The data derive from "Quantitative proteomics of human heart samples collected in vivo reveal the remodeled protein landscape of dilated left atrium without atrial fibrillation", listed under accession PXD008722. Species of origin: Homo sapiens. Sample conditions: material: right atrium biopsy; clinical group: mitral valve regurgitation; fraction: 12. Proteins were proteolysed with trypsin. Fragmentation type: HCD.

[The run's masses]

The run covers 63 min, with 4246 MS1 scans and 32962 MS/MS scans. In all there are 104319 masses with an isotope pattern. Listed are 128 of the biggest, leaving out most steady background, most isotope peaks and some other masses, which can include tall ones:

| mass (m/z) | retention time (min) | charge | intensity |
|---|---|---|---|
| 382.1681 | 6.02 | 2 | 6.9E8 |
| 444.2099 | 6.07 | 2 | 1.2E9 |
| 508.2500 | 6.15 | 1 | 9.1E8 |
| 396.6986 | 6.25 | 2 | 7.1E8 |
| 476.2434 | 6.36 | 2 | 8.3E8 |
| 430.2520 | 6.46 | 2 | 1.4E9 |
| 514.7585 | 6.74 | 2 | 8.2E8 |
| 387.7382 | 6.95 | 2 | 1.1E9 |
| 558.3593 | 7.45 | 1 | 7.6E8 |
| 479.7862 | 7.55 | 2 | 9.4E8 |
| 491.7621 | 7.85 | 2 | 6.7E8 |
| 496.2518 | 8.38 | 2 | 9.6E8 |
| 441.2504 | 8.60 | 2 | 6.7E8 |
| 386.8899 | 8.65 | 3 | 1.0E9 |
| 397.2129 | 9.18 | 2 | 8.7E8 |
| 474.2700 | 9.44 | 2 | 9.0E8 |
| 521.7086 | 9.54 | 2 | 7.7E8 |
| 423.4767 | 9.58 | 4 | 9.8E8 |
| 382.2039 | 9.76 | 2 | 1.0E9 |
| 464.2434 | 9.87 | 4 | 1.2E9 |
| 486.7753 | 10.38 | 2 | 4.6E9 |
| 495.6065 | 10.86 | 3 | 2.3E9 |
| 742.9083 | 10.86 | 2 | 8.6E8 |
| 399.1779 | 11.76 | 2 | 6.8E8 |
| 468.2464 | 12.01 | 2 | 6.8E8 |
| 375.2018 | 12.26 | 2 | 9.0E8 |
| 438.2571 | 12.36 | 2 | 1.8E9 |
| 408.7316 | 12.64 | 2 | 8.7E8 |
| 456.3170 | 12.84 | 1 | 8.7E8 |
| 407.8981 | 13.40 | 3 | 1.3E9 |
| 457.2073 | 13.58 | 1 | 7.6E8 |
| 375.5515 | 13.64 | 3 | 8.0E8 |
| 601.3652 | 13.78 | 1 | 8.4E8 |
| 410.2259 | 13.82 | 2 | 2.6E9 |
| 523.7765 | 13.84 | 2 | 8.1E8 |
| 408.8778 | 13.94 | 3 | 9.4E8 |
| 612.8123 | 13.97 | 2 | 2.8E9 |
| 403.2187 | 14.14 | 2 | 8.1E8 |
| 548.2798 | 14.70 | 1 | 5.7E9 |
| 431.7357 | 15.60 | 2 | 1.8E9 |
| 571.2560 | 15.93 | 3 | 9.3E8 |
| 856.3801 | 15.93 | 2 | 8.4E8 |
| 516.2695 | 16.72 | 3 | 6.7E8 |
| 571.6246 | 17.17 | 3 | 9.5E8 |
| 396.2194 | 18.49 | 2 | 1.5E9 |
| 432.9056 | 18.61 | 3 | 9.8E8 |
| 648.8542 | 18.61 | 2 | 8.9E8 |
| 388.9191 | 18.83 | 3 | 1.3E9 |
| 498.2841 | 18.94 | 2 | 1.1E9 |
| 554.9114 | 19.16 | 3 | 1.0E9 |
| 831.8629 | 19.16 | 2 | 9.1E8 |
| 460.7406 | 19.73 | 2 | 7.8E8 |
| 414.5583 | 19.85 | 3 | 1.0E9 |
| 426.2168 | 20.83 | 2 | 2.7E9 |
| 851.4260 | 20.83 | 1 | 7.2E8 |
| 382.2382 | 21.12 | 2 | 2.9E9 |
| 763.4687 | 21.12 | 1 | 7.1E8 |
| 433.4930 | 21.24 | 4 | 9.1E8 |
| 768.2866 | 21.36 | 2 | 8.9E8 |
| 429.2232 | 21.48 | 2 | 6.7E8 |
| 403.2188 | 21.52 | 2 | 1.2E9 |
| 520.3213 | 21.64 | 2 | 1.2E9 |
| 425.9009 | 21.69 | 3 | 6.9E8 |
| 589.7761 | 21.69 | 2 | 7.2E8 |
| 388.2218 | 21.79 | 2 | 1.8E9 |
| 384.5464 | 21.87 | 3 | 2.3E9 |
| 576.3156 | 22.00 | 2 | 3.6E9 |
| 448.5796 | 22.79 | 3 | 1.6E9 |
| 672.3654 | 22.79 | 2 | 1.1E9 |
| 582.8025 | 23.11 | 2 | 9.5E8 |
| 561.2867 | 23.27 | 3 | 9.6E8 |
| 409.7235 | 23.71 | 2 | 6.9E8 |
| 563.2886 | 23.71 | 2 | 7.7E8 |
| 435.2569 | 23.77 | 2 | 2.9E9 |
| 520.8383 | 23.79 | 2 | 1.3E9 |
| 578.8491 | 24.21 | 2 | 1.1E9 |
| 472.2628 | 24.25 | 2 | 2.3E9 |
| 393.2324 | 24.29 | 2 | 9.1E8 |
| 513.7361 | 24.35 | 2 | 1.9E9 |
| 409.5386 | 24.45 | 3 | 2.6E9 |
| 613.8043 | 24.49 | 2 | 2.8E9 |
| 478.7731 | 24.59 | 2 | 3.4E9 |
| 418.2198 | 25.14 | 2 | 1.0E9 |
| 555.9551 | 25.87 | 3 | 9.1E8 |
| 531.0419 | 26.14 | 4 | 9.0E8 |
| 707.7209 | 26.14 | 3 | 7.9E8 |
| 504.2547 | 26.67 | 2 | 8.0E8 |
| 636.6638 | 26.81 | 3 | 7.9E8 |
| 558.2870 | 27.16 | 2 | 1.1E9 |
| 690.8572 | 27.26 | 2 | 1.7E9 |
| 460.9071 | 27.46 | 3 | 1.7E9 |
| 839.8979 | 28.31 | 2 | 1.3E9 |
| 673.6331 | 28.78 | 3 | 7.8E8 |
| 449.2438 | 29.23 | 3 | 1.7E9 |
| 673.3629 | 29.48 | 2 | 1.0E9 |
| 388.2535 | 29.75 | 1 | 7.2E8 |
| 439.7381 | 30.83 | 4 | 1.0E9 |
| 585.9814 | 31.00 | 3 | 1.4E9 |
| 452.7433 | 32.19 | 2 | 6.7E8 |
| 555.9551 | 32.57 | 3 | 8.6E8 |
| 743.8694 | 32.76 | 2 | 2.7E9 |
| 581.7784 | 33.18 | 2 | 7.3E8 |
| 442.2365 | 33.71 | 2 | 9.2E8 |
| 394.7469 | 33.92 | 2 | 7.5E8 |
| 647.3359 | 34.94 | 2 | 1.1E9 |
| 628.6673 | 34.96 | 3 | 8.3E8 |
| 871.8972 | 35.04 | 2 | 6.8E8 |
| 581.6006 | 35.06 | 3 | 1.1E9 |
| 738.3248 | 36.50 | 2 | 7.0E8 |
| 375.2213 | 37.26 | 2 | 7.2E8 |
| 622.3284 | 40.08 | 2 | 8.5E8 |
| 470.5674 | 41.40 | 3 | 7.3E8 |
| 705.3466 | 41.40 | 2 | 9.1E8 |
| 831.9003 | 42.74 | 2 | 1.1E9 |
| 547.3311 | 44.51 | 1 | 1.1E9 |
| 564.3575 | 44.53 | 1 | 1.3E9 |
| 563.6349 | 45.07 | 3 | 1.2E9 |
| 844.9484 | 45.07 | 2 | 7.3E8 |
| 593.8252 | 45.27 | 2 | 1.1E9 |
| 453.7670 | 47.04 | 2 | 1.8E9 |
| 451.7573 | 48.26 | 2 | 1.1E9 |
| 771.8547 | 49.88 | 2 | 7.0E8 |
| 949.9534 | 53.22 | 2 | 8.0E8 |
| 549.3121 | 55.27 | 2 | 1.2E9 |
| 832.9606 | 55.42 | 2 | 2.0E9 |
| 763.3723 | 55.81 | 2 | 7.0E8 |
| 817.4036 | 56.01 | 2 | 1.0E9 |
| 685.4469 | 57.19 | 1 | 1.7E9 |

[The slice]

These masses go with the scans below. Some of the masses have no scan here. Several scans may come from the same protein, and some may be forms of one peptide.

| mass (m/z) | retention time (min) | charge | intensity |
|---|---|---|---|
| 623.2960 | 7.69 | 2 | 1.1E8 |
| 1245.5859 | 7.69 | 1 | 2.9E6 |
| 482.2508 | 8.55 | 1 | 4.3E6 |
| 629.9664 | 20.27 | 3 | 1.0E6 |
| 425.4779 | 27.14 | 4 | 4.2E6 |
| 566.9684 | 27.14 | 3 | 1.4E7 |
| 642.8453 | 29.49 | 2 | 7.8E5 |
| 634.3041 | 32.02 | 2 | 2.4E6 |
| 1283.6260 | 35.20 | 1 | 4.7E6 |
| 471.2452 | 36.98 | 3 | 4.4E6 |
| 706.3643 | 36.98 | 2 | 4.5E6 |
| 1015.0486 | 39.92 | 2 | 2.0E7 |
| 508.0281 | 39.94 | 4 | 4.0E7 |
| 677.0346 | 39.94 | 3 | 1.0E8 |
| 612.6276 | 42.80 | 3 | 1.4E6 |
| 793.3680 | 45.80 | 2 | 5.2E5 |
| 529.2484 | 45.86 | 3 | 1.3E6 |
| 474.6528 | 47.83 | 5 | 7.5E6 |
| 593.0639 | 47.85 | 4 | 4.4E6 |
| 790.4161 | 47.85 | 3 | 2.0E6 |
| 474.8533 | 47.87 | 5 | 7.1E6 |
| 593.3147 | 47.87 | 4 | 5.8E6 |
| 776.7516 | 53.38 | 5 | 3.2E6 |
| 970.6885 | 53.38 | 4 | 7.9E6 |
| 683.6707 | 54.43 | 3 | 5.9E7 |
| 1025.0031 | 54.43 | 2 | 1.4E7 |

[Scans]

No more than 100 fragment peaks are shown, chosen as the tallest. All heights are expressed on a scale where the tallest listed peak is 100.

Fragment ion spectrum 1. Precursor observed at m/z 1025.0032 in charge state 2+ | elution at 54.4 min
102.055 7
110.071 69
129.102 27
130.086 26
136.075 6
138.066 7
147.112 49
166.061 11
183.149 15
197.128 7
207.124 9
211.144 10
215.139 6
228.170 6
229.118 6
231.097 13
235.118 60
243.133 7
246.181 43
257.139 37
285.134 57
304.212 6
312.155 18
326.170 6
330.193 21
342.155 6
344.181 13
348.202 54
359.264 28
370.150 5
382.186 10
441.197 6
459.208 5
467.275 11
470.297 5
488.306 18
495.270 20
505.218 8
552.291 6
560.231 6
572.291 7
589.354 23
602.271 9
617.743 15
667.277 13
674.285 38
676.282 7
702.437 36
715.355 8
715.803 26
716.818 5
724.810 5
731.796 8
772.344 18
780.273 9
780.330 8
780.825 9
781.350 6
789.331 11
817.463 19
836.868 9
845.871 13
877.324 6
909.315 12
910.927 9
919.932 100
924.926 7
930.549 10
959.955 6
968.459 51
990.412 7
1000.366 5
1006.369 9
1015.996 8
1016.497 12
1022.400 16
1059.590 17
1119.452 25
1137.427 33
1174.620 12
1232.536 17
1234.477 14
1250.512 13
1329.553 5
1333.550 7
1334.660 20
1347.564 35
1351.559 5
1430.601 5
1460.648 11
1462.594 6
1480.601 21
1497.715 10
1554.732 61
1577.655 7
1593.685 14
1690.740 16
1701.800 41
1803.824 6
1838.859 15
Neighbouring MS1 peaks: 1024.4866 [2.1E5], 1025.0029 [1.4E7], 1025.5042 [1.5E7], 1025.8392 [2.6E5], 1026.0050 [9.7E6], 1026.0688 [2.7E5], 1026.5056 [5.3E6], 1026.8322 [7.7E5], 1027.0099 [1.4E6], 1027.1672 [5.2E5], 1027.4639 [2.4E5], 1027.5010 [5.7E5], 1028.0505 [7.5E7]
Peaks accounted for:
147.11: y1+
246.18: y2+
359.26: y3+
488.31: y4+
589.35: y5+
702.44: y6+
817.46: y7+
930.55: y8+
1059.59: y9+
1174.62: y10+
1334.66: y11+
1497.72: y12+
1554.73: y13+
1701.80: y14+
1838.86: y15+
919.93: y15++
968.46: y16++
211.14: b2+
348.20: b3+
495.27: b4+
552.29: b5+
715.36: b6+
990.41: b8+
1119.45: b9+
560.23: b9++
1232.54: b10+
1347.56: b11+
674.29: b11++
1460.65: b12+
781.35: b13++
1690.74: b14+
845.87: b14++
1803.82: b15+
129.10: y1-H2O+
130.09: y1-NH3+
228.17: y2-H2O+
470.30: y4-H2O+
910.93: y15-H2O++
959.96: y16-NH3++
330.19: b3-H2O+
1329.55: b11-H2O+
772.34: b13-H2O++
836.87: b14-H2O++
183.15: a2+
467.28: a4+
1016.00: precursor-H2O++
1016.50: precursor-NH3++
197.13: int. LT-H2O
207.12: int. PH-CO
215.14: int. LT
229.12: int. ID
231.10: int. TE
235.12: int. PH
243.13: int. EI
257.14: int. HF-CO
285.13: int. HF
326.17: int. LTE-H2O
342.16: int. HFG
344.18: int. LTE
382.19: int. PHF
459.21: int. DLTE
505.22: int. HFGY
602.27: int. PHFGY
102.06: immonium E
110.07: immonium H
136.08: immonium Y
Peptide: IPHFGYC(cam)DEIDLTELVK - 99%
Source protein: Lipoamide acyltransferase component of branched-chain alpha-keto acid dehydrogenase complex, mitochondrial (DBT, P11182)

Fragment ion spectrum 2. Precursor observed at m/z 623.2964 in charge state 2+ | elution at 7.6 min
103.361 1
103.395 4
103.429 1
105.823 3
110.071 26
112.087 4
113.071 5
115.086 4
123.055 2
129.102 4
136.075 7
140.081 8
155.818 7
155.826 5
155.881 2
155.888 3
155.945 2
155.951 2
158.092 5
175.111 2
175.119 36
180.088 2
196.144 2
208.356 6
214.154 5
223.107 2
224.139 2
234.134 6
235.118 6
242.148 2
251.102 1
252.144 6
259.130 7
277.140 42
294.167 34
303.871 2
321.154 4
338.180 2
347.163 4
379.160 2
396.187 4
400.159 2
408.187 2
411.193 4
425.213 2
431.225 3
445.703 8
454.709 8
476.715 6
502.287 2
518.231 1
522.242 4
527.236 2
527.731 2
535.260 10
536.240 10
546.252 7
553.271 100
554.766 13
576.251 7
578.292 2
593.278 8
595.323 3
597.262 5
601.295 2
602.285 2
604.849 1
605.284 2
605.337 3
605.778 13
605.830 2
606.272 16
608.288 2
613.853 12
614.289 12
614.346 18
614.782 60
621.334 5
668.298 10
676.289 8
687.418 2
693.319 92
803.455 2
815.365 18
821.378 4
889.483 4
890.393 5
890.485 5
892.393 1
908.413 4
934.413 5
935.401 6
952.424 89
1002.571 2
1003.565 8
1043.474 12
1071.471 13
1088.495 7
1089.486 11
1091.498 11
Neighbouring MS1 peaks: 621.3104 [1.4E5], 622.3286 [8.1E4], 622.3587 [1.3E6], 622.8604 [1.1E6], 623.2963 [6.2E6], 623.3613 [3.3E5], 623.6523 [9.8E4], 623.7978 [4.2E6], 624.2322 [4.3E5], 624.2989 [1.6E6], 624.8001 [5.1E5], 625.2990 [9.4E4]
Peaks accounted for:
175.12: y1+
338.18: y2+
425.21: y3+
553.27: y4+
277.14: y4++
668.30: y5+
815.37: y6+
408.19: y6++
952.42: y7+
476.72: y7++
554.77: y8++
294.17: b2+
431.23: b3+
578.29: b4+
693.32: b5+
347.16: b5++
821.38: b6+
411.19: b6++
908.41: b7+
454.71: b7++
1071.47: b8+
536.24: b8++
158.09: y1-NH3+
321.15: y2-NH3+
535.26: y4-H2O+
934.41: y7-H2O+
935.40: y7-NH3+
1091.50: y8-NH3+
546.25: y8-NH3++
676.29: b5-NH3+
890.39: b7-H2O+
445.70: b7-H2O++
527.24: b8-H2O++
527.73: b8-NH3++
1043.47: a8+
614.29: precursor-H2O++
614.78: precursor-NH3++
223.11: int. SY-CO
251.10: int. SY
379.16: int. QSY
400.16: int. HFD
110.07: immonium H
112.09: immonium R-NH3
136.08: immonium Y
Peptide: HRHFDQSYR - 99%
Source protein: Myomesin-2 (MYOM2, P54296)

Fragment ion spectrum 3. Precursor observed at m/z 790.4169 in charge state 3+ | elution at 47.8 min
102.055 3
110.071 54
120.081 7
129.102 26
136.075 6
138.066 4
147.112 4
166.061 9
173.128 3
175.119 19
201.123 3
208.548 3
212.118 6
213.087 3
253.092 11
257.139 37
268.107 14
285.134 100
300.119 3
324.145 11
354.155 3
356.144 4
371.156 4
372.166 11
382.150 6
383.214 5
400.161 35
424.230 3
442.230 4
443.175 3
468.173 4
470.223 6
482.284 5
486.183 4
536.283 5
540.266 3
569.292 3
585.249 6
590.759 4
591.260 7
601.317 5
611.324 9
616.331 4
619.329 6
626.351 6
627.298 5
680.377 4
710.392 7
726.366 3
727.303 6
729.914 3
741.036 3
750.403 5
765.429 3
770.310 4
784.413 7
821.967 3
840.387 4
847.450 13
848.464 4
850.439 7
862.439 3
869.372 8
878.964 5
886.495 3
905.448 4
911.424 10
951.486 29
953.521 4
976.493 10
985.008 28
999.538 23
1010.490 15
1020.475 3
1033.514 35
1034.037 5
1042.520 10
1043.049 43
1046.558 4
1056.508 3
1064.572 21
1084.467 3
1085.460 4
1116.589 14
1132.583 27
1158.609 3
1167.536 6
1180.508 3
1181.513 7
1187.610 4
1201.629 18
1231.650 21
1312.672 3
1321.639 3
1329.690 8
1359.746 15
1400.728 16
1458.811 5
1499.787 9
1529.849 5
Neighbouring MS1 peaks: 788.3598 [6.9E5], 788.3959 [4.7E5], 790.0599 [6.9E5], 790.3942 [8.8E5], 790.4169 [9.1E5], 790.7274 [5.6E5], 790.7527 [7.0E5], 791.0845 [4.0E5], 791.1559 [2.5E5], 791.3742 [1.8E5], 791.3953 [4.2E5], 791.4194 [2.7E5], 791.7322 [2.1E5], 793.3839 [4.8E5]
Peaks accounted for:
175.12: y1+
383.21: y3+
482.28: y4+
611.32: y5+
710.39: y6+
847.45: y7+
424.23: y7++
976.49: y8+
1033.51: y9+
1132.58: y10+
1231.65: y11+
616.33: y11++
1359.75: y12+
680.38: y12++
1458.81: y13+
729.91: y13++
1529.85: y14+
765.43: y14++
821.97: y15++
886.50: y16++
999.54: y18++
1043.05: y19++
1116.59: y20++
285.13: b2+
372.17: b3+
727.30: b6+
840.39: b7+
911.42: b8+
1010.49: b9+
619.33: b11++
354.16: b3-H2O+
985.01: b18-H2O++
257.14: a2+
784.41: precursor-H2O+++
356.14: int. PEE
443.18: int. SPEE
540.27: int. PEEIA
102.06: immonium E
110.07: immonium H
120.08: immonium F
Peptide: HFSPEEIAVKVVGEHVEVHAR - 99%
Source protein: Heat shock protein beta-6 (HSPB6, O14558)

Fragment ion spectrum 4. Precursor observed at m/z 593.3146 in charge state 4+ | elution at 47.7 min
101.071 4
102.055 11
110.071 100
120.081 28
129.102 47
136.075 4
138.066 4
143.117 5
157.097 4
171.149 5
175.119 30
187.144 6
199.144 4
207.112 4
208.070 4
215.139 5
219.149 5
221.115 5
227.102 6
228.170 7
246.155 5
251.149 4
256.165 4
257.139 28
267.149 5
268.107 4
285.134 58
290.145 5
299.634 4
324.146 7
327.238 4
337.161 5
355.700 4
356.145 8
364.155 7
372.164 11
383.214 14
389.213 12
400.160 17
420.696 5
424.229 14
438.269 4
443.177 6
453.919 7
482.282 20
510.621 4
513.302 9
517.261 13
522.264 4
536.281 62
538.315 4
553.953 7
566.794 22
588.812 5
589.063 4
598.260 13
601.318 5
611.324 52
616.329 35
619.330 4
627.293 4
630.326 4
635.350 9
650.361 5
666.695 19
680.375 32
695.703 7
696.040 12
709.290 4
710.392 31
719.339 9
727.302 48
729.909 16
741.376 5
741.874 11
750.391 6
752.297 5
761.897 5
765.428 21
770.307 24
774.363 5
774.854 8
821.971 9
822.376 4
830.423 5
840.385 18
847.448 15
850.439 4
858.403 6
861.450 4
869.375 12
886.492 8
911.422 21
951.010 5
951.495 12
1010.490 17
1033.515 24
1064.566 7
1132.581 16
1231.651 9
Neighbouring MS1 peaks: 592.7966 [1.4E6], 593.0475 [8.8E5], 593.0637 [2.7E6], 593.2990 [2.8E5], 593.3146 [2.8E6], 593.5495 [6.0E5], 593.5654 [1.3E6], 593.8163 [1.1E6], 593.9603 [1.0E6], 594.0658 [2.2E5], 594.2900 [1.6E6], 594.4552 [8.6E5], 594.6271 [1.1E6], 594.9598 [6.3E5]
Peaks accounted for:
175.12: y1+
246.16: y2+
383.21: y3+
482.28: y4+
611.32: y5+
710.39: y6+
355.70: y6++
847.45: y7+
424.23: y7++
1033.52: y9+
517.26: y9++
1132.58: y10+
566.79: y10++
1231.65: y11+
616.33: y11++
680.38: y12++
453.92: y12+++
729.91: y13++
765.43: y14++
510.62: y14+++
821.97: y15++
886.49: y16++
951.01: y17++
666.70: y18+++
695.70: y19+++
285.13: b2+
372.16: b3+
598.26: b5+
299.63: b5++
727.30: b6+
364.16: b6++
840.39: b7+
420.70: b7++
911.42: b8+
1010.49: b9+
619.33: b11++
761.90: b14++
830.42: b15++
553.95: b15+++
709.29: b6-H2O+
822.38: b7-H2O+
257.14: a2+
129.10: int. VG-CO
157.10: int. VG
171.15: int. VV-CO
199.14: int. VV
227.10: int. PE
228.17: int. VK
256.17: int. VVG
327.24: int. VKV
356.15: int. PEE
443.18: int. SPEE
102.06: immonium E
110.07: immonium H
120.08: immonium F
696.04: y19+++ isotope
Peptide: HFSPEEIAVKVVGEHVEVHAR at M+1 - 99%
Source protein: Heat shock protein beta-6 (HSPB6, O14558)

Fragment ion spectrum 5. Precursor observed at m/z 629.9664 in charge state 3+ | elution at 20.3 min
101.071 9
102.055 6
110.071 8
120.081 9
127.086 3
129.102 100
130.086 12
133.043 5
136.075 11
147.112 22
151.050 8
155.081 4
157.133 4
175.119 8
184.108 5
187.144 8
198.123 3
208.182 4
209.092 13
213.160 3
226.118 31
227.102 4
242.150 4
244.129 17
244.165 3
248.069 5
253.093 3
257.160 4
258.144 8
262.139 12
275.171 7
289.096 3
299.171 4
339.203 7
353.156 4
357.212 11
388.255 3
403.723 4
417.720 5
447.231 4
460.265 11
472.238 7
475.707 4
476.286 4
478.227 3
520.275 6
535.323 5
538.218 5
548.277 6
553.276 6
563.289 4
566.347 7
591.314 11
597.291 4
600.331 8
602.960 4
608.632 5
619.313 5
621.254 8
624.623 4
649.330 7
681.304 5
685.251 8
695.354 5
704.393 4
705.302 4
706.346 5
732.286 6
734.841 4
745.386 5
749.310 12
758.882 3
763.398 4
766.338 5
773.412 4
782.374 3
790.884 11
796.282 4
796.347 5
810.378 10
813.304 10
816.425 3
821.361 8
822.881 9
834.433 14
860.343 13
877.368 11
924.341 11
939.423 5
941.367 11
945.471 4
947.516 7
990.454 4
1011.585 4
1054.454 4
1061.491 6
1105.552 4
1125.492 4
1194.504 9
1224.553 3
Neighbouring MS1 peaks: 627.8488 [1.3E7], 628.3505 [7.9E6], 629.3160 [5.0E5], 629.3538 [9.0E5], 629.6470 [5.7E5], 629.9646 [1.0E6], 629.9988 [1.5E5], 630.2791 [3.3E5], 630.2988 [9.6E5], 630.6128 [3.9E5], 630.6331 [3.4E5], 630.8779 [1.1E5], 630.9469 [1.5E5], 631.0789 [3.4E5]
Peaks accounted for:
147.11: y1+
262.14: y2+
538.22: y4+
685.25: y5+
813.30: y6+
941.37: y7+
1054.45: y8+
1125.49: y9+
766.34: y12++
822.88: y13++
244.13: b2+
357.21: b3+
472.24: b4+
600.33: b5+
763.40: b6+
834.43: b7+
417.72: b7++
947.52: b8+
129.10: y1-H2O+
130.09: y1-NH3+
621.25: y5-CH4SO+
749.31: y6-CH4SO+
796.28: y6-NH3+
877.37: y7-CH4SO+
924.34: y7-NH3+
990.45: y8-CH4SO+
1061.49: y9-CH4SO+
1224.55: y10-CH4SO+
790.88: y13-CH4SO++
226.12: b2-H2O+
227.10: b2-NH3+
339.20: b3-H2O+
745.39: b6-H2O+
816.43: b7-H2O+
608.63: precursor-CH4SO+++
476.29: int. KYAI
478.23: int. DKYA
520.28: int. LDKY
101.07: immonium Q
102.06: immonium E
136.08: immonium Y
Peptide: DKLDKYAIQQM(ox)M(ox)EDK - 99%
Source protein: Myomesin-2 (MYOM2, P54296)

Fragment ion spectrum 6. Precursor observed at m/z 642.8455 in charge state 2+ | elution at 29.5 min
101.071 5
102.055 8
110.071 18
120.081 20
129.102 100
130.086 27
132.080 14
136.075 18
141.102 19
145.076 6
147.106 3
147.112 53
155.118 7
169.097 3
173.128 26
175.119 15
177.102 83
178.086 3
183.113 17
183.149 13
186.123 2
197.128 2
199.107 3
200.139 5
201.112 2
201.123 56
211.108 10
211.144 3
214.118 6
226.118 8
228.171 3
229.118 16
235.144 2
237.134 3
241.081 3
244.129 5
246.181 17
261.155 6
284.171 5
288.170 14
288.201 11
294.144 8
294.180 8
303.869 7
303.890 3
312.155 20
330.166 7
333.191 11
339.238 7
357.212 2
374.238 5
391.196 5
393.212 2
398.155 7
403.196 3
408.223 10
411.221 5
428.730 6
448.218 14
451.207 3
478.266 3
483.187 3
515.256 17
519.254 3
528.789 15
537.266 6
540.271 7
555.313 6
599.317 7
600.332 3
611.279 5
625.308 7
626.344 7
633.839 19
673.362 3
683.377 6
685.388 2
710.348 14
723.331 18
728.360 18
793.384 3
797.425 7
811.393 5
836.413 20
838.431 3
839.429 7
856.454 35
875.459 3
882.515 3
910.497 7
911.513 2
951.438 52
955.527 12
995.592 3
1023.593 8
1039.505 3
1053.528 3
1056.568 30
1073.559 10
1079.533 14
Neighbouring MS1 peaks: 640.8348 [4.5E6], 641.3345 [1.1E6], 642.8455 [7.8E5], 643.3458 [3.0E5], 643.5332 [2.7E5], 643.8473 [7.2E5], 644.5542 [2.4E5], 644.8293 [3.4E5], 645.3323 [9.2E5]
Peaks accounted for:
147.11: y1+
246.18: y2+
599.32: y4+
728.36: y5+
856.45: y6+
428.73: y6++
955.53: y7+
478.27: y7++
1056.57: y8+
528.79: y8++
229.12: b2+
330.17: b3+
1039.51: b8+
129.10: y1-H2O+
130.09: y1-NH3+
228.17: y2-H2O+
710.35: y5-H2O+
839.43: y6-NH3+
211.11: b2-H2O+
312.16: b3-H2O+
411.22: b4-H2O+
102.06: a1+
201.12: a2+
633.84: precursor-H2O++
357.21: int. VKE
448.22: int. KEW(kyn)
483.19: int. EW(kyn)Y
611.28: int. KEW(kyn)Y
136.08: immonium Y
Peptide: EVTVKEW(kyn)YVK - 90%
Source protein: Lipoamide acyltransferase component of branched-chain alpha-keto acid dehydrogenase complex, mitochondrial (DBT, P11182)

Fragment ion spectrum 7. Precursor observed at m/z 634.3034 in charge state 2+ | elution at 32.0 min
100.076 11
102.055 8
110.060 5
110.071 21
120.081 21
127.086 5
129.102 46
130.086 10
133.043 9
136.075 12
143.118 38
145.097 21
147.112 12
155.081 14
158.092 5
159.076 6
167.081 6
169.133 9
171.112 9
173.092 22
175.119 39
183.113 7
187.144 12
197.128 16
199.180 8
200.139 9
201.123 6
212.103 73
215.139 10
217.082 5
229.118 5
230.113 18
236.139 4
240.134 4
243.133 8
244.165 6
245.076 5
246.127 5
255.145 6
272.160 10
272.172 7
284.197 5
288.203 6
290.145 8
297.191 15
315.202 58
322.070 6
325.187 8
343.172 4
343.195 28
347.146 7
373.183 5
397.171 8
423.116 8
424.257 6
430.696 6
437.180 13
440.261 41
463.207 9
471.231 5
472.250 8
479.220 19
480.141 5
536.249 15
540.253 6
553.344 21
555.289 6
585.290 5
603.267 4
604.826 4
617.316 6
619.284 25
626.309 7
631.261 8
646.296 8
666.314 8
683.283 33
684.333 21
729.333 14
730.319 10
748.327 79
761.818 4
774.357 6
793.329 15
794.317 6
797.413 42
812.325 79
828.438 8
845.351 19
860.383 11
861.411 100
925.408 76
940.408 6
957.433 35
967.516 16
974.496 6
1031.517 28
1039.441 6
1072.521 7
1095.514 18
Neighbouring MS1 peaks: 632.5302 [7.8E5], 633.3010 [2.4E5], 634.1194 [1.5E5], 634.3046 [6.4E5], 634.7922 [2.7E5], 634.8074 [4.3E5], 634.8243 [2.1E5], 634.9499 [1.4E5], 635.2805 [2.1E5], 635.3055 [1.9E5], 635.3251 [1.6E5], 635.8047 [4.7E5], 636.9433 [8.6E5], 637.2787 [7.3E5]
Peaks accounted for:
175.12: y1+
290.15: y2+
437.18: y3+
536.25: y4+
683.28: y5+
812.33: y6+
925.41: y7+
463.21: y7++
1095.51: y9+
173.09: b2+
230.11: b3+
343.20: b4+
158.09: y1-NH3+
373.18: y3-CH4SO+
472.25: y4-CH4SO+
619.28: y5-CH4SO+
748.33: y6-CH4SO+
794.32: y6-H2O+
861.41: y7-CH4SO+
974.50: y8-CH4SO+
1031.52: y9-CH4SO+
155.08: b2-H2O+
212.10: b3-H2O+
325.19: b4-H2O+
145.10: a2+
315.20: a4+
272.16: int. TGI
284.20: int. GII
102.06: immonium E
Peptide: ATGIIEM(ox)VM(ox)DR - 99%
Source protein: Myomesin-2 (MYOM2, P54296)

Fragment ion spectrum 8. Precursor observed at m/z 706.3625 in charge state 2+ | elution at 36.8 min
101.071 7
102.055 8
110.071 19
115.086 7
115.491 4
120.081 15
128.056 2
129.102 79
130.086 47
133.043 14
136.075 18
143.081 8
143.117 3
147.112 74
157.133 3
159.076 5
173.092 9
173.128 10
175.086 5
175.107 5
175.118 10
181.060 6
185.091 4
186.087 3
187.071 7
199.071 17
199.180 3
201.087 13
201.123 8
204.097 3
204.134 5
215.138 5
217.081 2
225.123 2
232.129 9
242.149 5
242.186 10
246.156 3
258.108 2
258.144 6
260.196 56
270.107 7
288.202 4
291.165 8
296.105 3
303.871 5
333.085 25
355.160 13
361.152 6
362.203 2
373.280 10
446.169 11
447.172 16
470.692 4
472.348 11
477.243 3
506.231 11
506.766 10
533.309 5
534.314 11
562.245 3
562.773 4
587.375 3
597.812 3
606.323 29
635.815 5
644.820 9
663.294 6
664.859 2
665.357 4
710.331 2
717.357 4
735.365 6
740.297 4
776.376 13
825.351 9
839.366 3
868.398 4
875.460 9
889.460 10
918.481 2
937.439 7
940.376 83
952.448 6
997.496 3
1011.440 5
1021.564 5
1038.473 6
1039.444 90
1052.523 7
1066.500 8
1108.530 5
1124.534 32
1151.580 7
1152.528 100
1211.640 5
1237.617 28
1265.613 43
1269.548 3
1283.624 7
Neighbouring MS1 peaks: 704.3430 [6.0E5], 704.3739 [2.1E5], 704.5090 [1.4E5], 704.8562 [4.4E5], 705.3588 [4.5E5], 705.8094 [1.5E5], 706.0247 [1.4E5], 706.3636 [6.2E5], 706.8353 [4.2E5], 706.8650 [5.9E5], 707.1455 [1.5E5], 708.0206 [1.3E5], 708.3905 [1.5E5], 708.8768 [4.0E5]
Peaks accounted for:
147.11: y1+
260.20: y2+
373.28: y3+
472.35: y4+
587.38: y5+
1021.56: y8+
1211.64: y9+
606.32: y9++
201.09: b2+
710.33: b5+
825.35: b6+
940.38: b7+
470.69: b7++
1039.44: b8+
1152.53: b9+
1265.61: b10+
129.10: y1-H2O+
130.09: y1-NH3+
242.19: y2-H2O+
597.81: y9-NH3++
173.09: a2+
1124.53: a9+
1237.62: a10+
102.06: immonium E
136.08: immonium Y
Peptide: AEW(kyn)YRDDVLLK - 90%
Source protein: Myomesin-2 (MYOM2, P54296)

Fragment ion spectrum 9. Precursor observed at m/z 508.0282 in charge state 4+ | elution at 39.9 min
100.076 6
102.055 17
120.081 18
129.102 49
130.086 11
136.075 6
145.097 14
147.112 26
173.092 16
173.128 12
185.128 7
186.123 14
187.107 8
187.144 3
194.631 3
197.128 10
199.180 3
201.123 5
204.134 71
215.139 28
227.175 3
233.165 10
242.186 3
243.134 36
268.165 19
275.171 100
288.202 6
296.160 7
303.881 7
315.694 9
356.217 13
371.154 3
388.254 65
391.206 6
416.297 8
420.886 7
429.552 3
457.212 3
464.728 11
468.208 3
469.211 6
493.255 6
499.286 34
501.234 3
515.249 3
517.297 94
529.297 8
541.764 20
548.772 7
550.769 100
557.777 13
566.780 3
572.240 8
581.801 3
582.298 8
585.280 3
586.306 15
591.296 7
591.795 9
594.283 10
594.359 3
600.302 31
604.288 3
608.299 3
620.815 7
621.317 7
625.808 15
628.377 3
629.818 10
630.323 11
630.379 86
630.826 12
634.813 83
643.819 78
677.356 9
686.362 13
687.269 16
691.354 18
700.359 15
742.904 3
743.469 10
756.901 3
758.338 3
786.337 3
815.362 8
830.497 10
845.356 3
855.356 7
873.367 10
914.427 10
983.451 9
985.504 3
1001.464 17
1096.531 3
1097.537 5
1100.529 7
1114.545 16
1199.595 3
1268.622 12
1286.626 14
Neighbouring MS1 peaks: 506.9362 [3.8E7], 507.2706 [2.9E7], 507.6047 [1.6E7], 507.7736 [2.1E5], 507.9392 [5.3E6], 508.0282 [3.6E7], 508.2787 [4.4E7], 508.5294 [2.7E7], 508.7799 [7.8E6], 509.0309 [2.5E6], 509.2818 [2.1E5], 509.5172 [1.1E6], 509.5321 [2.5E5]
Peaks accounted for:
147.11: y1+
204.13: y2+
275.17: y3+
388.25: y4+
194.63: y4++
517.30: y5+
630.38: y6+
315.69: y6++
743.47: y7+
830.50: y8+
173.09: b2+
529.30: b5+
985.50: b9+
493.26: b9++
1100.53: b10+
550.77: b10++
1199.60: b11+
600.30: b11++
1286.63: b12+
643.82: b12++
429.55: b12+++
700.36: b13++
756.90: b14++
129.10: y1-H2O+
130.09: y1-NH3+
186.12: y2-H2O+
187.11: y2-NH3+
499.29: y5-H2O+
268.17: b3-H2O+
541.76: b10-H2O++
591.30: b11-H2O++
591.80: b11-NH3++
1268.62: b12-H2O+
634.81: b12-H2O++
691.35: b13-H2O++
145.10: a2+
173.13: int. SI-CO
185.13: int. IA
187.14: int. TL-CO
197.13: int. TL-H2O
199.18: int. IL-CO
201.12: int. SI
215.14: int. TL
227.18: int. IL
242.19: int. LK
243.13: int. LE
356.22: int. ILE
457.21: int. DRGQ
102.06: immonium E
Peptide: ATLKDDRGQDVSILEIAGK - 99%
Source protein: Myomesin-2 (MYOM2, P54296)

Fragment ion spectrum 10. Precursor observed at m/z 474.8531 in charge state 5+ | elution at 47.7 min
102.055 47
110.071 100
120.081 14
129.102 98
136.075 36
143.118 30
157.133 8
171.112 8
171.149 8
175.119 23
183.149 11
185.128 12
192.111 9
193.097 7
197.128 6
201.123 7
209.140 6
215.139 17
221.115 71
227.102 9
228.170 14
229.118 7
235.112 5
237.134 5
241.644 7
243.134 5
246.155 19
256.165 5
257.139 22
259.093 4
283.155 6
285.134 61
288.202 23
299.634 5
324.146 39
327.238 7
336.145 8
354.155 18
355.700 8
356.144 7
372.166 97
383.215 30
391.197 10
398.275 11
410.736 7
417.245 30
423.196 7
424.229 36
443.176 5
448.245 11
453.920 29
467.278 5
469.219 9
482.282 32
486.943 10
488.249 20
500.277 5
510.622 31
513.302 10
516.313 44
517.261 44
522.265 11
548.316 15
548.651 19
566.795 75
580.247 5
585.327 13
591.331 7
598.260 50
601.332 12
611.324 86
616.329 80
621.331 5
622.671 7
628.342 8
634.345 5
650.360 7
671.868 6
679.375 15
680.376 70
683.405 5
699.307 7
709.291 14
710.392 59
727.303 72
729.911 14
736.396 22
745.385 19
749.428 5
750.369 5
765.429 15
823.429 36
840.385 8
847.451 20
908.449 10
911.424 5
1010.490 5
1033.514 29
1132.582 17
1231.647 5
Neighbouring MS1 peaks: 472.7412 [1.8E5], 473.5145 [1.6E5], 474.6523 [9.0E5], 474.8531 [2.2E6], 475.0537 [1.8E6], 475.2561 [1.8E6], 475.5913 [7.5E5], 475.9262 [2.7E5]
Peaks accounted for:
175.12: y1+
246.16: y2+
383.22: y3+
192.11: y3++
482.28: y4+
241.64: y4++
611.32: y5+
710.39: y6+
355.70: y6++
847.45: y7+
424.23: y7++
283.16: y7+++
1033.51: y9+
517.26: y9++
1132.58: y10+
566.80: y10++
1231.65: y11+
616.33: y11++
680.38: y12++
453.92: y12+++
729.91: y13++
486.94: y13+++
765.43: y14++
510.62: y14+++
548.32: y15+++
591.33: y16+++
634.35: y17+++
285.13: b2+
372.17: b3+
469.22: b4+
235.11: b4++
598.26: b5+
299.63: b5++
727.30: b6+
840.39: b7+
911.42: b8+
1010.49: b9+
671.87: y12-NH3++
354.16: b3-H2O+
580.25: b5-H2O+
709.29: b6-H2O+
257.14: a2+
699.31: a6+
143.12: int. AV-CO
157.13: int. IA-CO
171.11: int. AV
185.13: int. IA
201.12: int. VE-CO
209.14: int. HV-CO
215.14: int. EI-CO
227.10: int. PE
228.17: int. VK
229.12: int. VE
237.13: int. HV
243.13: int. EI
256.17: int. VVG
259.09: int. EE
327.24: int. VKV
356.14: int. PEE
398.28: int. AVKV
423.20: int. VGEH
443.18: int. SPEE
102.06: immonium E
110.07: immonium H
120.08: immonium F
548.65: y15+++ isotope
Peptide: HFSPEEIAVKVVGEHVEVHAR at M+1 - 99%
Source protein: Heat shock protein beta-6 (HSPB6, O14558)

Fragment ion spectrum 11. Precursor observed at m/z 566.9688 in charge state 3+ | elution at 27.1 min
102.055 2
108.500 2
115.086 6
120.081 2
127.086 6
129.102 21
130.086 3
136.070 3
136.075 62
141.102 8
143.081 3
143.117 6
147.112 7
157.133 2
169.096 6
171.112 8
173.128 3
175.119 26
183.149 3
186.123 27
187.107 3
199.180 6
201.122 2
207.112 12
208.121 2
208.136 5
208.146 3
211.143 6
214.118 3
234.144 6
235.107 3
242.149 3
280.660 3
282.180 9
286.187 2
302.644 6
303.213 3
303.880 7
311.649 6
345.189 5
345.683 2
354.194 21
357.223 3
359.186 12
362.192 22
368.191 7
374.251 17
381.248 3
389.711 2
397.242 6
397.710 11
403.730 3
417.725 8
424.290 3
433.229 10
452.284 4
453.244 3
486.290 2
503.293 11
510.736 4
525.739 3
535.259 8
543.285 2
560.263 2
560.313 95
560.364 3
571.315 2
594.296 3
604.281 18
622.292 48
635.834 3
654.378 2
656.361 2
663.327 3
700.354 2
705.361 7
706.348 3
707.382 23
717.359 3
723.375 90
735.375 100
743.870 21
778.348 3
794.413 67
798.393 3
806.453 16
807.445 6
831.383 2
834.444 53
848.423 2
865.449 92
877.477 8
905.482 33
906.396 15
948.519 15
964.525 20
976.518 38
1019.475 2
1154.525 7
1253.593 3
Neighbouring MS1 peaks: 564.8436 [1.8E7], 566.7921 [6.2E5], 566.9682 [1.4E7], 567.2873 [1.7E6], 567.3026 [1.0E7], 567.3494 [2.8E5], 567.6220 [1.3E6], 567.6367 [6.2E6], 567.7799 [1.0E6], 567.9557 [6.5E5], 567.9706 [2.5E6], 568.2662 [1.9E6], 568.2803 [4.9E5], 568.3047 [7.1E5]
Peaks accounted for:
175.12: y1+
303.21: y2+
374.25: y3+
503.29: y4+
560.31: y5+
280.66: y5++
723.38: y6+
362.19: y6++
794.41: y7+
397.71: y7++
865.45: y8+
433.23: y8++
964.53: y9+
535.26: b4+
622.29: b5+
311.65: b5++
735.38: b6+
368.19: b6++
834.44: b7+
417.73: b7++
905.48: b8+
453.24: b8++
976.52: b9+
663.33: b12++
286.19: y2-NH3+
357.22: y3-NH3+
543.29: y5-NH3+
705.36: y6-H2O+
706.35: y6-NH3+
848.42: y8-NH3+
604.28: b5-H2O+
302.64: b5-H2O++
717.36: b6-H2O+
359.19: b6-H2O++
594.30: a5+
707.38: a6+
806.45: a7+
948.52: a9+
115.09: int. AA-CO
143.08: int. AA
143.12: int. VA-CO
171.11: int. VA
173.13: int. SL-CO
201.12: int. SL
207.11: int. AY-CO
235.11: int. AY
242.15: int. VAA
102.06: immonium E
136.08: immonium Y
Peptide: SRYQSLVAAYGEAKR - 99%
Source protein: Myomesin-2 (MYOM2, P54296)

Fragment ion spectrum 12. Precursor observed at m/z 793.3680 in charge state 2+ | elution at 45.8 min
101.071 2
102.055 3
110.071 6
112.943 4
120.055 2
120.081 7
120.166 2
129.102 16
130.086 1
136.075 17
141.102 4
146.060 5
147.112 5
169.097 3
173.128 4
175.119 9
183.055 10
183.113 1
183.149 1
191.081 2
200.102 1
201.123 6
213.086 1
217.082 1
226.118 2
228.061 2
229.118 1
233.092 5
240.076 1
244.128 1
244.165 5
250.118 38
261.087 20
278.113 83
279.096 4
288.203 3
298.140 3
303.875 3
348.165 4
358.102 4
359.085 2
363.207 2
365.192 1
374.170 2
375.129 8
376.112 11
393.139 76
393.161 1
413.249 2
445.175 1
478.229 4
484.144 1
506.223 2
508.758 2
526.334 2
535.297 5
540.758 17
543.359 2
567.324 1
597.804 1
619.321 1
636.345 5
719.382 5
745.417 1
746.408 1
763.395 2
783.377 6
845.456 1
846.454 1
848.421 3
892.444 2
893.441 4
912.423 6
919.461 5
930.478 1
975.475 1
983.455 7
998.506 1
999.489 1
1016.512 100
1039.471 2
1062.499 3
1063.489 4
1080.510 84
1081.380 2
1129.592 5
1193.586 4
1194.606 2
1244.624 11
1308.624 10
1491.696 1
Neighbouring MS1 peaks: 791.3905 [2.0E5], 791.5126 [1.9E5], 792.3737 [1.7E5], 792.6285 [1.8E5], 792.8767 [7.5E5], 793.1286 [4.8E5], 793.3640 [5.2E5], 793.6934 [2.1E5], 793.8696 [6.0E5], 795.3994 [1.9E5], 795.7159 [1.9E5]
Peaks accounted for:
175.12: y1+
365.19: y2+
535.30: y4+
636.35: y5+
783.38: y6+
912.42: y7+
983.46: y8+
1080.51: y9+
540.76: y9++
1193.59: y10+
1308.62: y11+
278.11: b2+
393.14: b3+
506.22: b4+
348.17: y2-NH3+
619.32: y5-NH3+
719.38: y6-CH4SO+
848.42: y7-CH4SO+
919.46: y8-CH4SO+
1016.51: y9-CH4SO+
1062.50: y9-H2O+
1063.49: y9-NH3+
508.76: y9-CH4SO++
1129.59: y10-CH4SO+
1244.62: y11-CH4SO+
261.09: b2-NH3+
375.13: b3-H2O+
376.11: b3-NH3+
250.12: a2+
478.23: a4+
141.10: int. PA-CO
169.10: int. PA
201.12: int. DI-CO
229.12: int. DI
279.10: int. YD
298.14: int. PAE
445.18: int. PAEM(ox)
102.06: immonium E
136.08: immonium Y
Peptide: NYDIPAEM(ox)TGLW(kyn)R - 90%
Source protein: Chloride intracellular channel protein 5 (CLIC5, Q9NZA1)

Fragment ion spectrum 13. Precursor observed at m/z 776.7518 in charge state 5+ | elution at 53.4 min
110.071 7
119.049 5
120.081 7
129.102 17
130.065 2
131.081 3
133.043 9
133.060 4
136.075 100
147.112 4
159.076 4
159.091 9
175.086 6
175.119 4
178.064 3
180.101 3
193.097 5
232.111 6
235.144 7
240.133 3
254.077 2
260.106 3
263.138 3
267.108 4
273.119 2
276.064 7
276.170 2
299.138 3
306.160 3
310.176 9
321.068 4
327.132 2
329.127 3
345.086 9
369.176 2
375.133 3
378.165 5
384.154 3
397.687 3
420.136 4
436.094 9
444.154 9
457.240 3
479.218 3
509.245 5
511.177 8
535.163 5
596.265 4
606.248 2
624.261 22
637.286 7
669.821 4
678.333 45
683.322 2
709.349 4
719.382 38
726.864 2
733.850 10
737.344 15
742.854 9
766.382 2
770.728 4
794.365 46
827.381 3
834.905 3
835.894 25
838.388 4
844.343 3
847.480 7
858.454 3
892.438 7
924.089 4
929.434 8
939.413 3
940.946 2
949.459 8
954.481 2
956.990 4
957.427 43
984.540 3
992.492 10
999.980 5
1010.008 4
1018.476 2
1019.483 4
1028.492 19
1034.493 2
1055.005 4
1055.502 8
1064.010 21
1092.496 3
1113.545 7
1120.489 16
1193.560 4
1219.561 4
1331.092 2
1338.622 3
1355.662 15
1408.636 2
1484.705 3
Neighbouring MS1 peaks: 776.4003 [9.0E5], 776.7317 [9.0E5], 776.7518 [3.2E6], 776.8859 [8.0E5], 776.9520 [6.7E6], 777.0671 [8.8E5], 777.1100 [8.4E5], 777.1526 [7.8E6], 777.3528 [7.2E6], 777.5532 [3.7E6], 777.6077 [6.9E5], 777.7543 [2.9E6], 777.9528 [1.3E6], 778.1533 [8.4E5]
Peaks accounted for:
175.12: y1+
509.25: y4+
719.38: y6+
847.48: y7+
984.54: y8+
1355.66: y11+
678.33: y11++
1484.71: y12+
742.85: y12++
835.89: y13++
892.44: y14++
949.46: y15++
999.98: y16++
1028.49: y17++
1064.01: y18++
1113.55: y19++
1193.56: y20++
1331.09: y22++
267.11: b2+
511.18: b4+
624.26: b5+
737.34: b6+
369.18: b6++
794.37: b7+
397.69: b7++
957.43: b8+
479.22: b8++
1120.49: b9+
1219.56: b10+
669.82: y11-NH3++
733.85: y12-H2O++
827.38: y13-NH3++
940.95: y15-NH3++
1019.48: y17-H2O++
1055.01: y18-H2O++
1055.50: y18-NH3++
606.25: b5-H2O+
939.41: b8-H2O+
596.27: a5+
709.35: a6+
929.43: a8+
1092.50: a9+
131.08: int. GT-CO
159.08: int. GT
232.11: int. C(cam)V-CO
235.14: int. YV-CO
260.11: int. C(cam)V
263.14: int. YV
273.12: int. GTN
276.06: int. DC(cam)
299.14: int. YY-CO
321.07: int. C(cam)C(cam)
327.13: int. YY
375.13: int. VDC(cam)
378.17: int. YVD
384.15: int. GYY
420.14: int. C(cam)C(cam)V
436.09: int. DC(cam)C(cam)
535.16: int. VDC(cam)C(cam)
637.29: int. PC(cam)NHK
110.07: immonium H
133.04: immonium C(cam)
136.08: immonium Y
159.09: immonium W
Peptide: HEEDLLGYYVDC(cam)C(cam)VAGTNLWEPC(cam)NHKPIGYNR - 99%
Source protein: Myomesin-2 (MYOM2, P54296)

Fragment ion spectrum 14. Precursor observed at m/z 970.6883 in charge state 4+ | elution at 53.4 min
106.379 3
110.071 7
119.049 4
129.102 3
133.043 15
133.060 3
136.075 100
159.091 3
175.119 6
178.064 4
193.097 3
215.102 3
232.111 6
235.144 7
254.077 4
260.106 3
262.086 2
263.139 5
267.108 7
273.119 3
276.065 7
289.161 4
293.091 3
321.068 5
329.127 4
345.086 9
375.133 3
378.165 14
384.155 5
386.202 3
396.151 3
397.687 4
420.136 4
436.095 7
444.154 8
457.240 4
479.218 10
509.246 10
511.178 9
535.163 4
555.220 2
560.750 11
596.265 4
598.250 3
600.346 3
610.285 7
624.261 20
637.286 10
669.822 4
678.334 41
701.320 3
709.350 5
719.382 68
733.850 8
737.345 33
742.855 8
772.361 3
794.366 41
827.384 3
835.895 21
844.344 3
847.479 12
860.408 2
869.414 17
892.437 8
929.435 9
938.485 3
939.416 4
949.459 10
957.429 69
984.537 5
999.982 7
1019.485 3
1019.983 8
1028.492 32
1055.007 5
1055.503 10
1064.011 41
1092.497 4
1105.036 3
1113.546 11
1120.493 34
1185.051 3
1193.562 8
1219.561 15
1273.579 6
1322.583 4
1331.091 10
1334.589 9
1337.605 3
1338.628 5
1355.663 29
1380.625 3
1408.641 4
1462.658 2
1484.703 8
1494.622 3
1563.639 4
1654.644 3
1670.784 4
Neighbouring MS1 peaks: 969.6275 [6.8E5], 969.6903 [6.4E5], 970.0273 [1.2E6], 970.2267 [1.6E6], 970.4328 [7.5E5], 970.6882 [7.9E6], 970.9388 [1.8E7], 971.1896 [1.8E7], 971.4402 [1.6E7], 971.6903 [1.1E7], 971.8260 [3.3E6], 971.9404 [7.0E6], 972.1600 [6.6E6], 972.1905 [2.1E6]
Same neutral mass as scan 13, at another charge and at about the same time. The peaks in common include that scan's y14++, y15++, y16++, y17++, y18++, y19++, y20++ and y22++.
Peaks accounted for:
175.12: y1+
289.16: y2+
509.25: y4+
719.38: y6+
847.48: y7+
984.54: y8+
1355.66: y11+
678.33: y11++
1484.70: y12+
742.86: y12++
1670.78: y13+
835.90: y13++
892.44: y14++
949.46: y15++
999.98: y16++
1028.49: y17++
1064.01: y18++
1113.55: y19++
1193.56: y20++
1273.58: y21++
1331.09: y22++
1380.63: y23++
267.11: b2+
396.15: b3+
511.18: b4+
624.26: b5+
737.35: b6+
794.37: b7+
397.69: b7++
957.43: b8+
479.22: b8++
1120.49: b9+
560.75: b9++
1219.56: b10+
610.29: b10++
1334.59: b11+
1494.62: b12+
1654.64: b13+
1338.63: y11-NH3+
669.82: y11-NH3++
733.85: y12-H2O++
827.38: y13-NH3++
1019.49: y17-H2O++
1019.98: y17-NH3++
1055.01: y18-H2O++
1055.50: y18-NH3++
1105.04: y19-NH3++
1185.05: y20-NH3++
1322.58: y22-NH3++
939.42: b8-H2O+
596.27: a5+
709.35: a6+
929.44: a8+
1092.50: a9+
215.10: int. VD
232.11: int. C(cam)V-CO
235.14: int. YV-CO
260.11: int. C(cam)V
263.14: int. YV
273.12: int. GTN
276.07: int. DC(cam)
321.07: int. C(cam)C(cam)
375.13: int. VDC(cam)
378.17: int. YVD
384.16: int. GYY
386.20: int. GTNL
420.14: int. C(cam)C(cam)V
436.10: int. DC(cam)C(cam)
535.16: int. VDC(cam)C(cam)
637.29: int. PC(cam)NHK
110.07: immonium H
133.04: immonium C(cam)
136.08: immonium Y
159.09: immonium W
Peptide: HEEDLLGYYVDC(cam)C(cam)VAGTNLWEPC(cam)NHKPIGYNR - 99%
Source protein: Myomesin-2 (MYOM2, P54296)

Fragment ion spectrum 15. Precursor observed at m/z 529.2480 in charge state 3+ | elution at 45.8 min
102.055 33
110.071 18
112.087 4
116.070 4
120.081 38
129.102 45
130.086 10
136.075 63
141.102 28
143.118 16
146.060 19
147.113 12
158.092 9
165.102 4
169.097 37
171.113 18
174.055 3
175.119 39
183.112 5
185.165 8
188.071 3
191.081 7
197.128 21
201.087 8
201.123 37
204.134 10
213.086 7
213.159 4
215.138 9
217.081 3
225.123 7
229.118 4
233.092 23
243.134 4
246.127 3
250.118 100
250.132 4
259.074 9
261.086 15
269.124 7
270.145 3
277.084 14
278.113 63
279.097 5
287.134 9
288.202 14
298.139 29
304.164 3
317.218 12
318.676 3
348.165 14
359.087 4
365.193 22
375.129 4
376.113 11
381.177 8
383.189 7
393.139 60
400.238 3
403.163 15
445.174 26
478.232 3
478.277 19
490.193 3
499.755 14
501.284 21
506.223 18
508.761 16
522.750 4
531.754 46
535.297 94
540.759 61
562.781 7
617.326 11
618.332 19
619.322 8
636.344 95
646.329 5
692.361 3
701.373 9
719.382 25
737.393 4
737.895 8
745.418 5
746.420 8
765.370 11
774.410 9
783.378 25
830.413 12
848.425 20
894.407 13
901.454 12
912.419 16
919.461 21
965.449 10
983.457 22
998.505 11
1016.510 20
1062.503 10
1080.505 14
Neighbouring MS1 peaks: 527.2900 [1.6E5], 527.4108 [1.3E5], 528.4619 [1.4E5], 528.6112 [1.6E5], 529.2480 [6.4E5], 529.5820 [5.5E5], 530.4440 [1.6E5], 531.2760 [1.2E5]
Same neutral mass as scan 12, at another charge and at about the same time. The peaks in common include that scan's y2+, y4+, y5+, y6+, y7+, y8+, y9+ and y9++.
Peaks accounted for:
175.12: y1+
365.19: y2+
478.28: y3+
535.30: y4+
636.34: y5+
318.68: y5++
783.38: y6+
912.42: y7+
983.46: y8+
1080.51: y9+
540.76: y9++
278.11: b2+
393.14: b3+
506.22: b4+
158.09: y1-NH3+
348.17: y2-NH3+
618.33: y5-H2O+
619.32: y5-NH3+
719.38: y6-CH4SO+
765.37: y6-H2O+
383.19: y6-H2O++
848.43: y7-CH4SO+
894.41: y7-H2O+
919.46: y8-CH4SO+
965.45: y8-H2O+
1016.51: y9-CH4SO+
1062.50: y9-H2O+
508.76: y9-CH4SO++
531.75: y9-H2O++
261.09: b2-NH3+
375.13: b3-H2O+
376.11: b3-NH3+
250.12: a2+
141.10: int. PA-CO
143.12: int. GL-CO
169.10: int. PA
171.11: int. GL
201.09: int. AE
201.12: int. DI-CO
229.12: int. DI
259.07: int. EM(ox)-H2O
277.08: int. EM(ox)
279.10: int. YD
298.14: int. PAE
304.16: int. LW(kyn)
445.17: int. PAEM(ox)
102.06: immonium E
112.09: immonium R-NH3
136.08: immonium Y
Peptide: NYDIPAEM(ox)TGLW(kyn)R - 90%
Source protein: Chloride intracellular channel protein 5 (CLIC5, Q9NZA1)

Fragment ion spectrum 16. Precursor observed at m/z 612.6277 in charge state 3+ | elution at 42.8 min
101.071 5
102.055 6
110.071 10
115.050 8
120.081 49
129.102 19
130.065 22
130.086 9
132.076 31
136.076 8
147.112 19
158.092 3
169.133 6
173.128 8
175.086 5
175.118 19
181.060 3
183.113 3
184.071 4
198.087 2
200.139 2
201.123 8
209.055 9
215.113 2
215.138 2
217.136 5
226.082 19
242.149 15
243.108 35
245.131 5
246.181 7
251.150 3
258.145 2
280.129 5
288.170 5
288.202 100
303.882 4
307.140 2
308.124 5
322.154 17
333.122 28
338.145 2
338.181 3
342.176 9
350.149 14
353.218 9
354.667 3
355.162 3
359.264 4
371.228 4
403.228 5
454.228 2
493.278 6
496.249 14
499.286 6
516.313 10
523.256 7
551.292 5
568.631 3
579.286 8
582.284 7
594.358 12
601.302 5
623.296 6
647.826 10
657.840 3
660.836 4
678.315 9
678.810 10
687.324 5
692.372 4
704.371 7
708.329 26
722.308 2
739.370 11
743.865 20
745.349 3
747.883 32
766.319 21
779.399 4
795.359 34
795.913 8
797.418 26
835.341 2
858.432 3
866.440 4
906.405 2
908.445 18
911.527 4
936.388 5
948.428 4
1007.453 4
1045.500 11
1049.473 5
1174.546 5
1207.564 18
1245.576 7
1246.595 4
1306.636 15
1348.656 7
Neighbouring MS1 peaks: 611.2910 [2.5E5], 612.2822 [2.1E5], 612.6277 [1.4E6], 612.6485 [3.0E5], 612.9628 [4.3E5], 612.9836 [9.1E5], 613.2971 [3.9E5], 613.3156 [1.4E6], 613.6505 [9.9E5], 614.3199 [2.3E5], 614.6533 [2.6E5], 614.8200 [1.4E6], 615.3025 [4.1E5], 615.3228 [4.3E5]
Peaks accounted for:
175.12: y1+
338.18: y2+
496.25: y4+
708.33: y6+
354.67: y6++
795.36: y7+
908.45: y8+
1045.50: y9+
523.26: y9++
1174.55: y10+
1245.58: y11+
623.30: y11++
687.32: y12++
743.87: y13++
350.15: b2+
158.09: y1-NH3+
678.32: y12-H2O++
678.81: y12-NH3++
322.15: a2+
338.15: int. AEH
101.07: immonium Q
102.06: immonium E
110.07: immonium H
120.08: immonium F
136.08: immonium Y
Peptide: FW(ox)LQAEHLSPDASYR - 75%
Source protein: Myomesin-2 (MYOM2, P54296), if the peptide is right

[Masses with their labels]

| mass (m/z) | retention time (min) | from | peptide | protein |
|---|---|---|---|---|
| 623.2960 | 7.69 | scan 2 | HRHFDQSYR | MYOM2 |
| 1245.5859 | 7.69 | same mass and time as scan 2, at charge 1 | HRHFDQSYR | MYOM2 |
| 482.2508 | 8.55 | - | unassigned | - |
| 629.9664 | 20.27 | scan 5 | DKLDKYAIQQM(ox)M(ox)EDK | MYOM2 |
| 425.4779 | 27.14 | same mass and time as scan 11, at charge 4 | SRYQSLVAAYGEAKR | MYOM2 |
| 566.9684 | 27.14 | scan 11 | SRYQSLVAAYGEAKR | MYOM2 |
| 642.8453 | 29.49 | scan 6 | EVTVKEW(kyn)YVK | DBT |
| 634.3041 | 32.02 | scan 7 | ATGIIEM(ox)VM(ox)DR | MYOM2 |
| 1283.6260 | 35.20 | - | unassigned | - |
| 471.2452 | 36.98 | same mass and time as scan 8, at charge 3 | AEW(kyn)YRDDVLLK | MYOM2 |
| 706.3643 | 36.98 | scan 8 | AEW(kyn)YRDDVLLK | MYOM2 |
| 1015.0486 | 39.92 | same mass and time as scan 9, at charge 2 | ATLKDDRGQDVSILEIAGK | MYOM2 |
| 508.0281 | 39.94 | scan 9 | ATLKDDRGQDVSILEIAGK | MYOM2 |
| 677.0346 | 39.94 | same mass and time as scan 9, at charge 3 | ATLKDDRGQDVSILEIAGK | MYOM2 |
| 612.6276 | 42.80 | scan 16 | FW(ox)LQAEHLSPDASYR (uncertain) | MYOM2, if the peptide is right |
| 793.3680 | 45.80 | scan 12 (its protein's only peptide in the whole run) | NYDIPAEM(ox)TGLW(kyn)R | CLIC5 (rests on one peptide) |
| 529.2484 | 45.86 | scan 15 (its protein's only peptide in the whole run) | NYDIPAEM(ox)TGLW(kyn)R | CLIC5 (rests on one peptide) |
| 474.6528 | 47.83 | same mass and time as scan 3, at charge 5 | HFSPEEIAVKVVGEHVEVHAR | HSPB6 |
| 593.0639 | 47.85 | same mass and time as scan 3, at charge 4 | HFSPEEIAVKVVGEHVEVHAR | HSPB6 |
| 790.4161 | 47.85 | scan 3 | HFSPEEIAVKVVGEHVEVHAR | HSPB6 |
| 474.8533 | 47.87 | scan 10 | HFSPEEIAVKVVGEHVEVHAR at M+1 | HSPB6 |
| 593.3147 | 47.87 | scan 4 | HFSPEEIAVKVVGEHVEVHAR at M+1 | HSPB6 |
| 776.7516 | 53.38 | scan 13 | HEEDLLGYYVDC(cam)C(cam)VAGTNLWEPC(cam)NHKPIGYNR | MYOM2 |
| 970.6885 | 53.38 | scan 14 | HEEDLLGYYVDC(cam)C(cam)VAGTNLWEPC(cam)NHKPIGYNR | MYOM2 |
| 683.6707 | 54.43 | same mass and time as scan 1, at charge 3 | IPHFGYC(cam)DEIDLTELVK | DBT |
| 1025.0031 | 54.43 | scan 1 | IPHFGYC(cam)DEIDLTELVK | DBT |

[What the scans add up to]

- Scans 1 and 6: 2 peptides of Lipoamide acyltransferase component of branched-chain alpha-keto acid dehydrogenase complex, mitochondrial (DBT, P11182). These scans cover residues 78-87 and 273-289 of its 482 residues.
- Scans 2, 5, 7, 8, 9, 11, 13 and 14: 7 peptides of Myomesin-2 (MYOM2, P54296). These scans cover residues 13-21, 87-101, 124-138, 314-324, 637-668, 1069-1079 and 1200-1218 of its 1465 residues. Scan 16 may belong here too.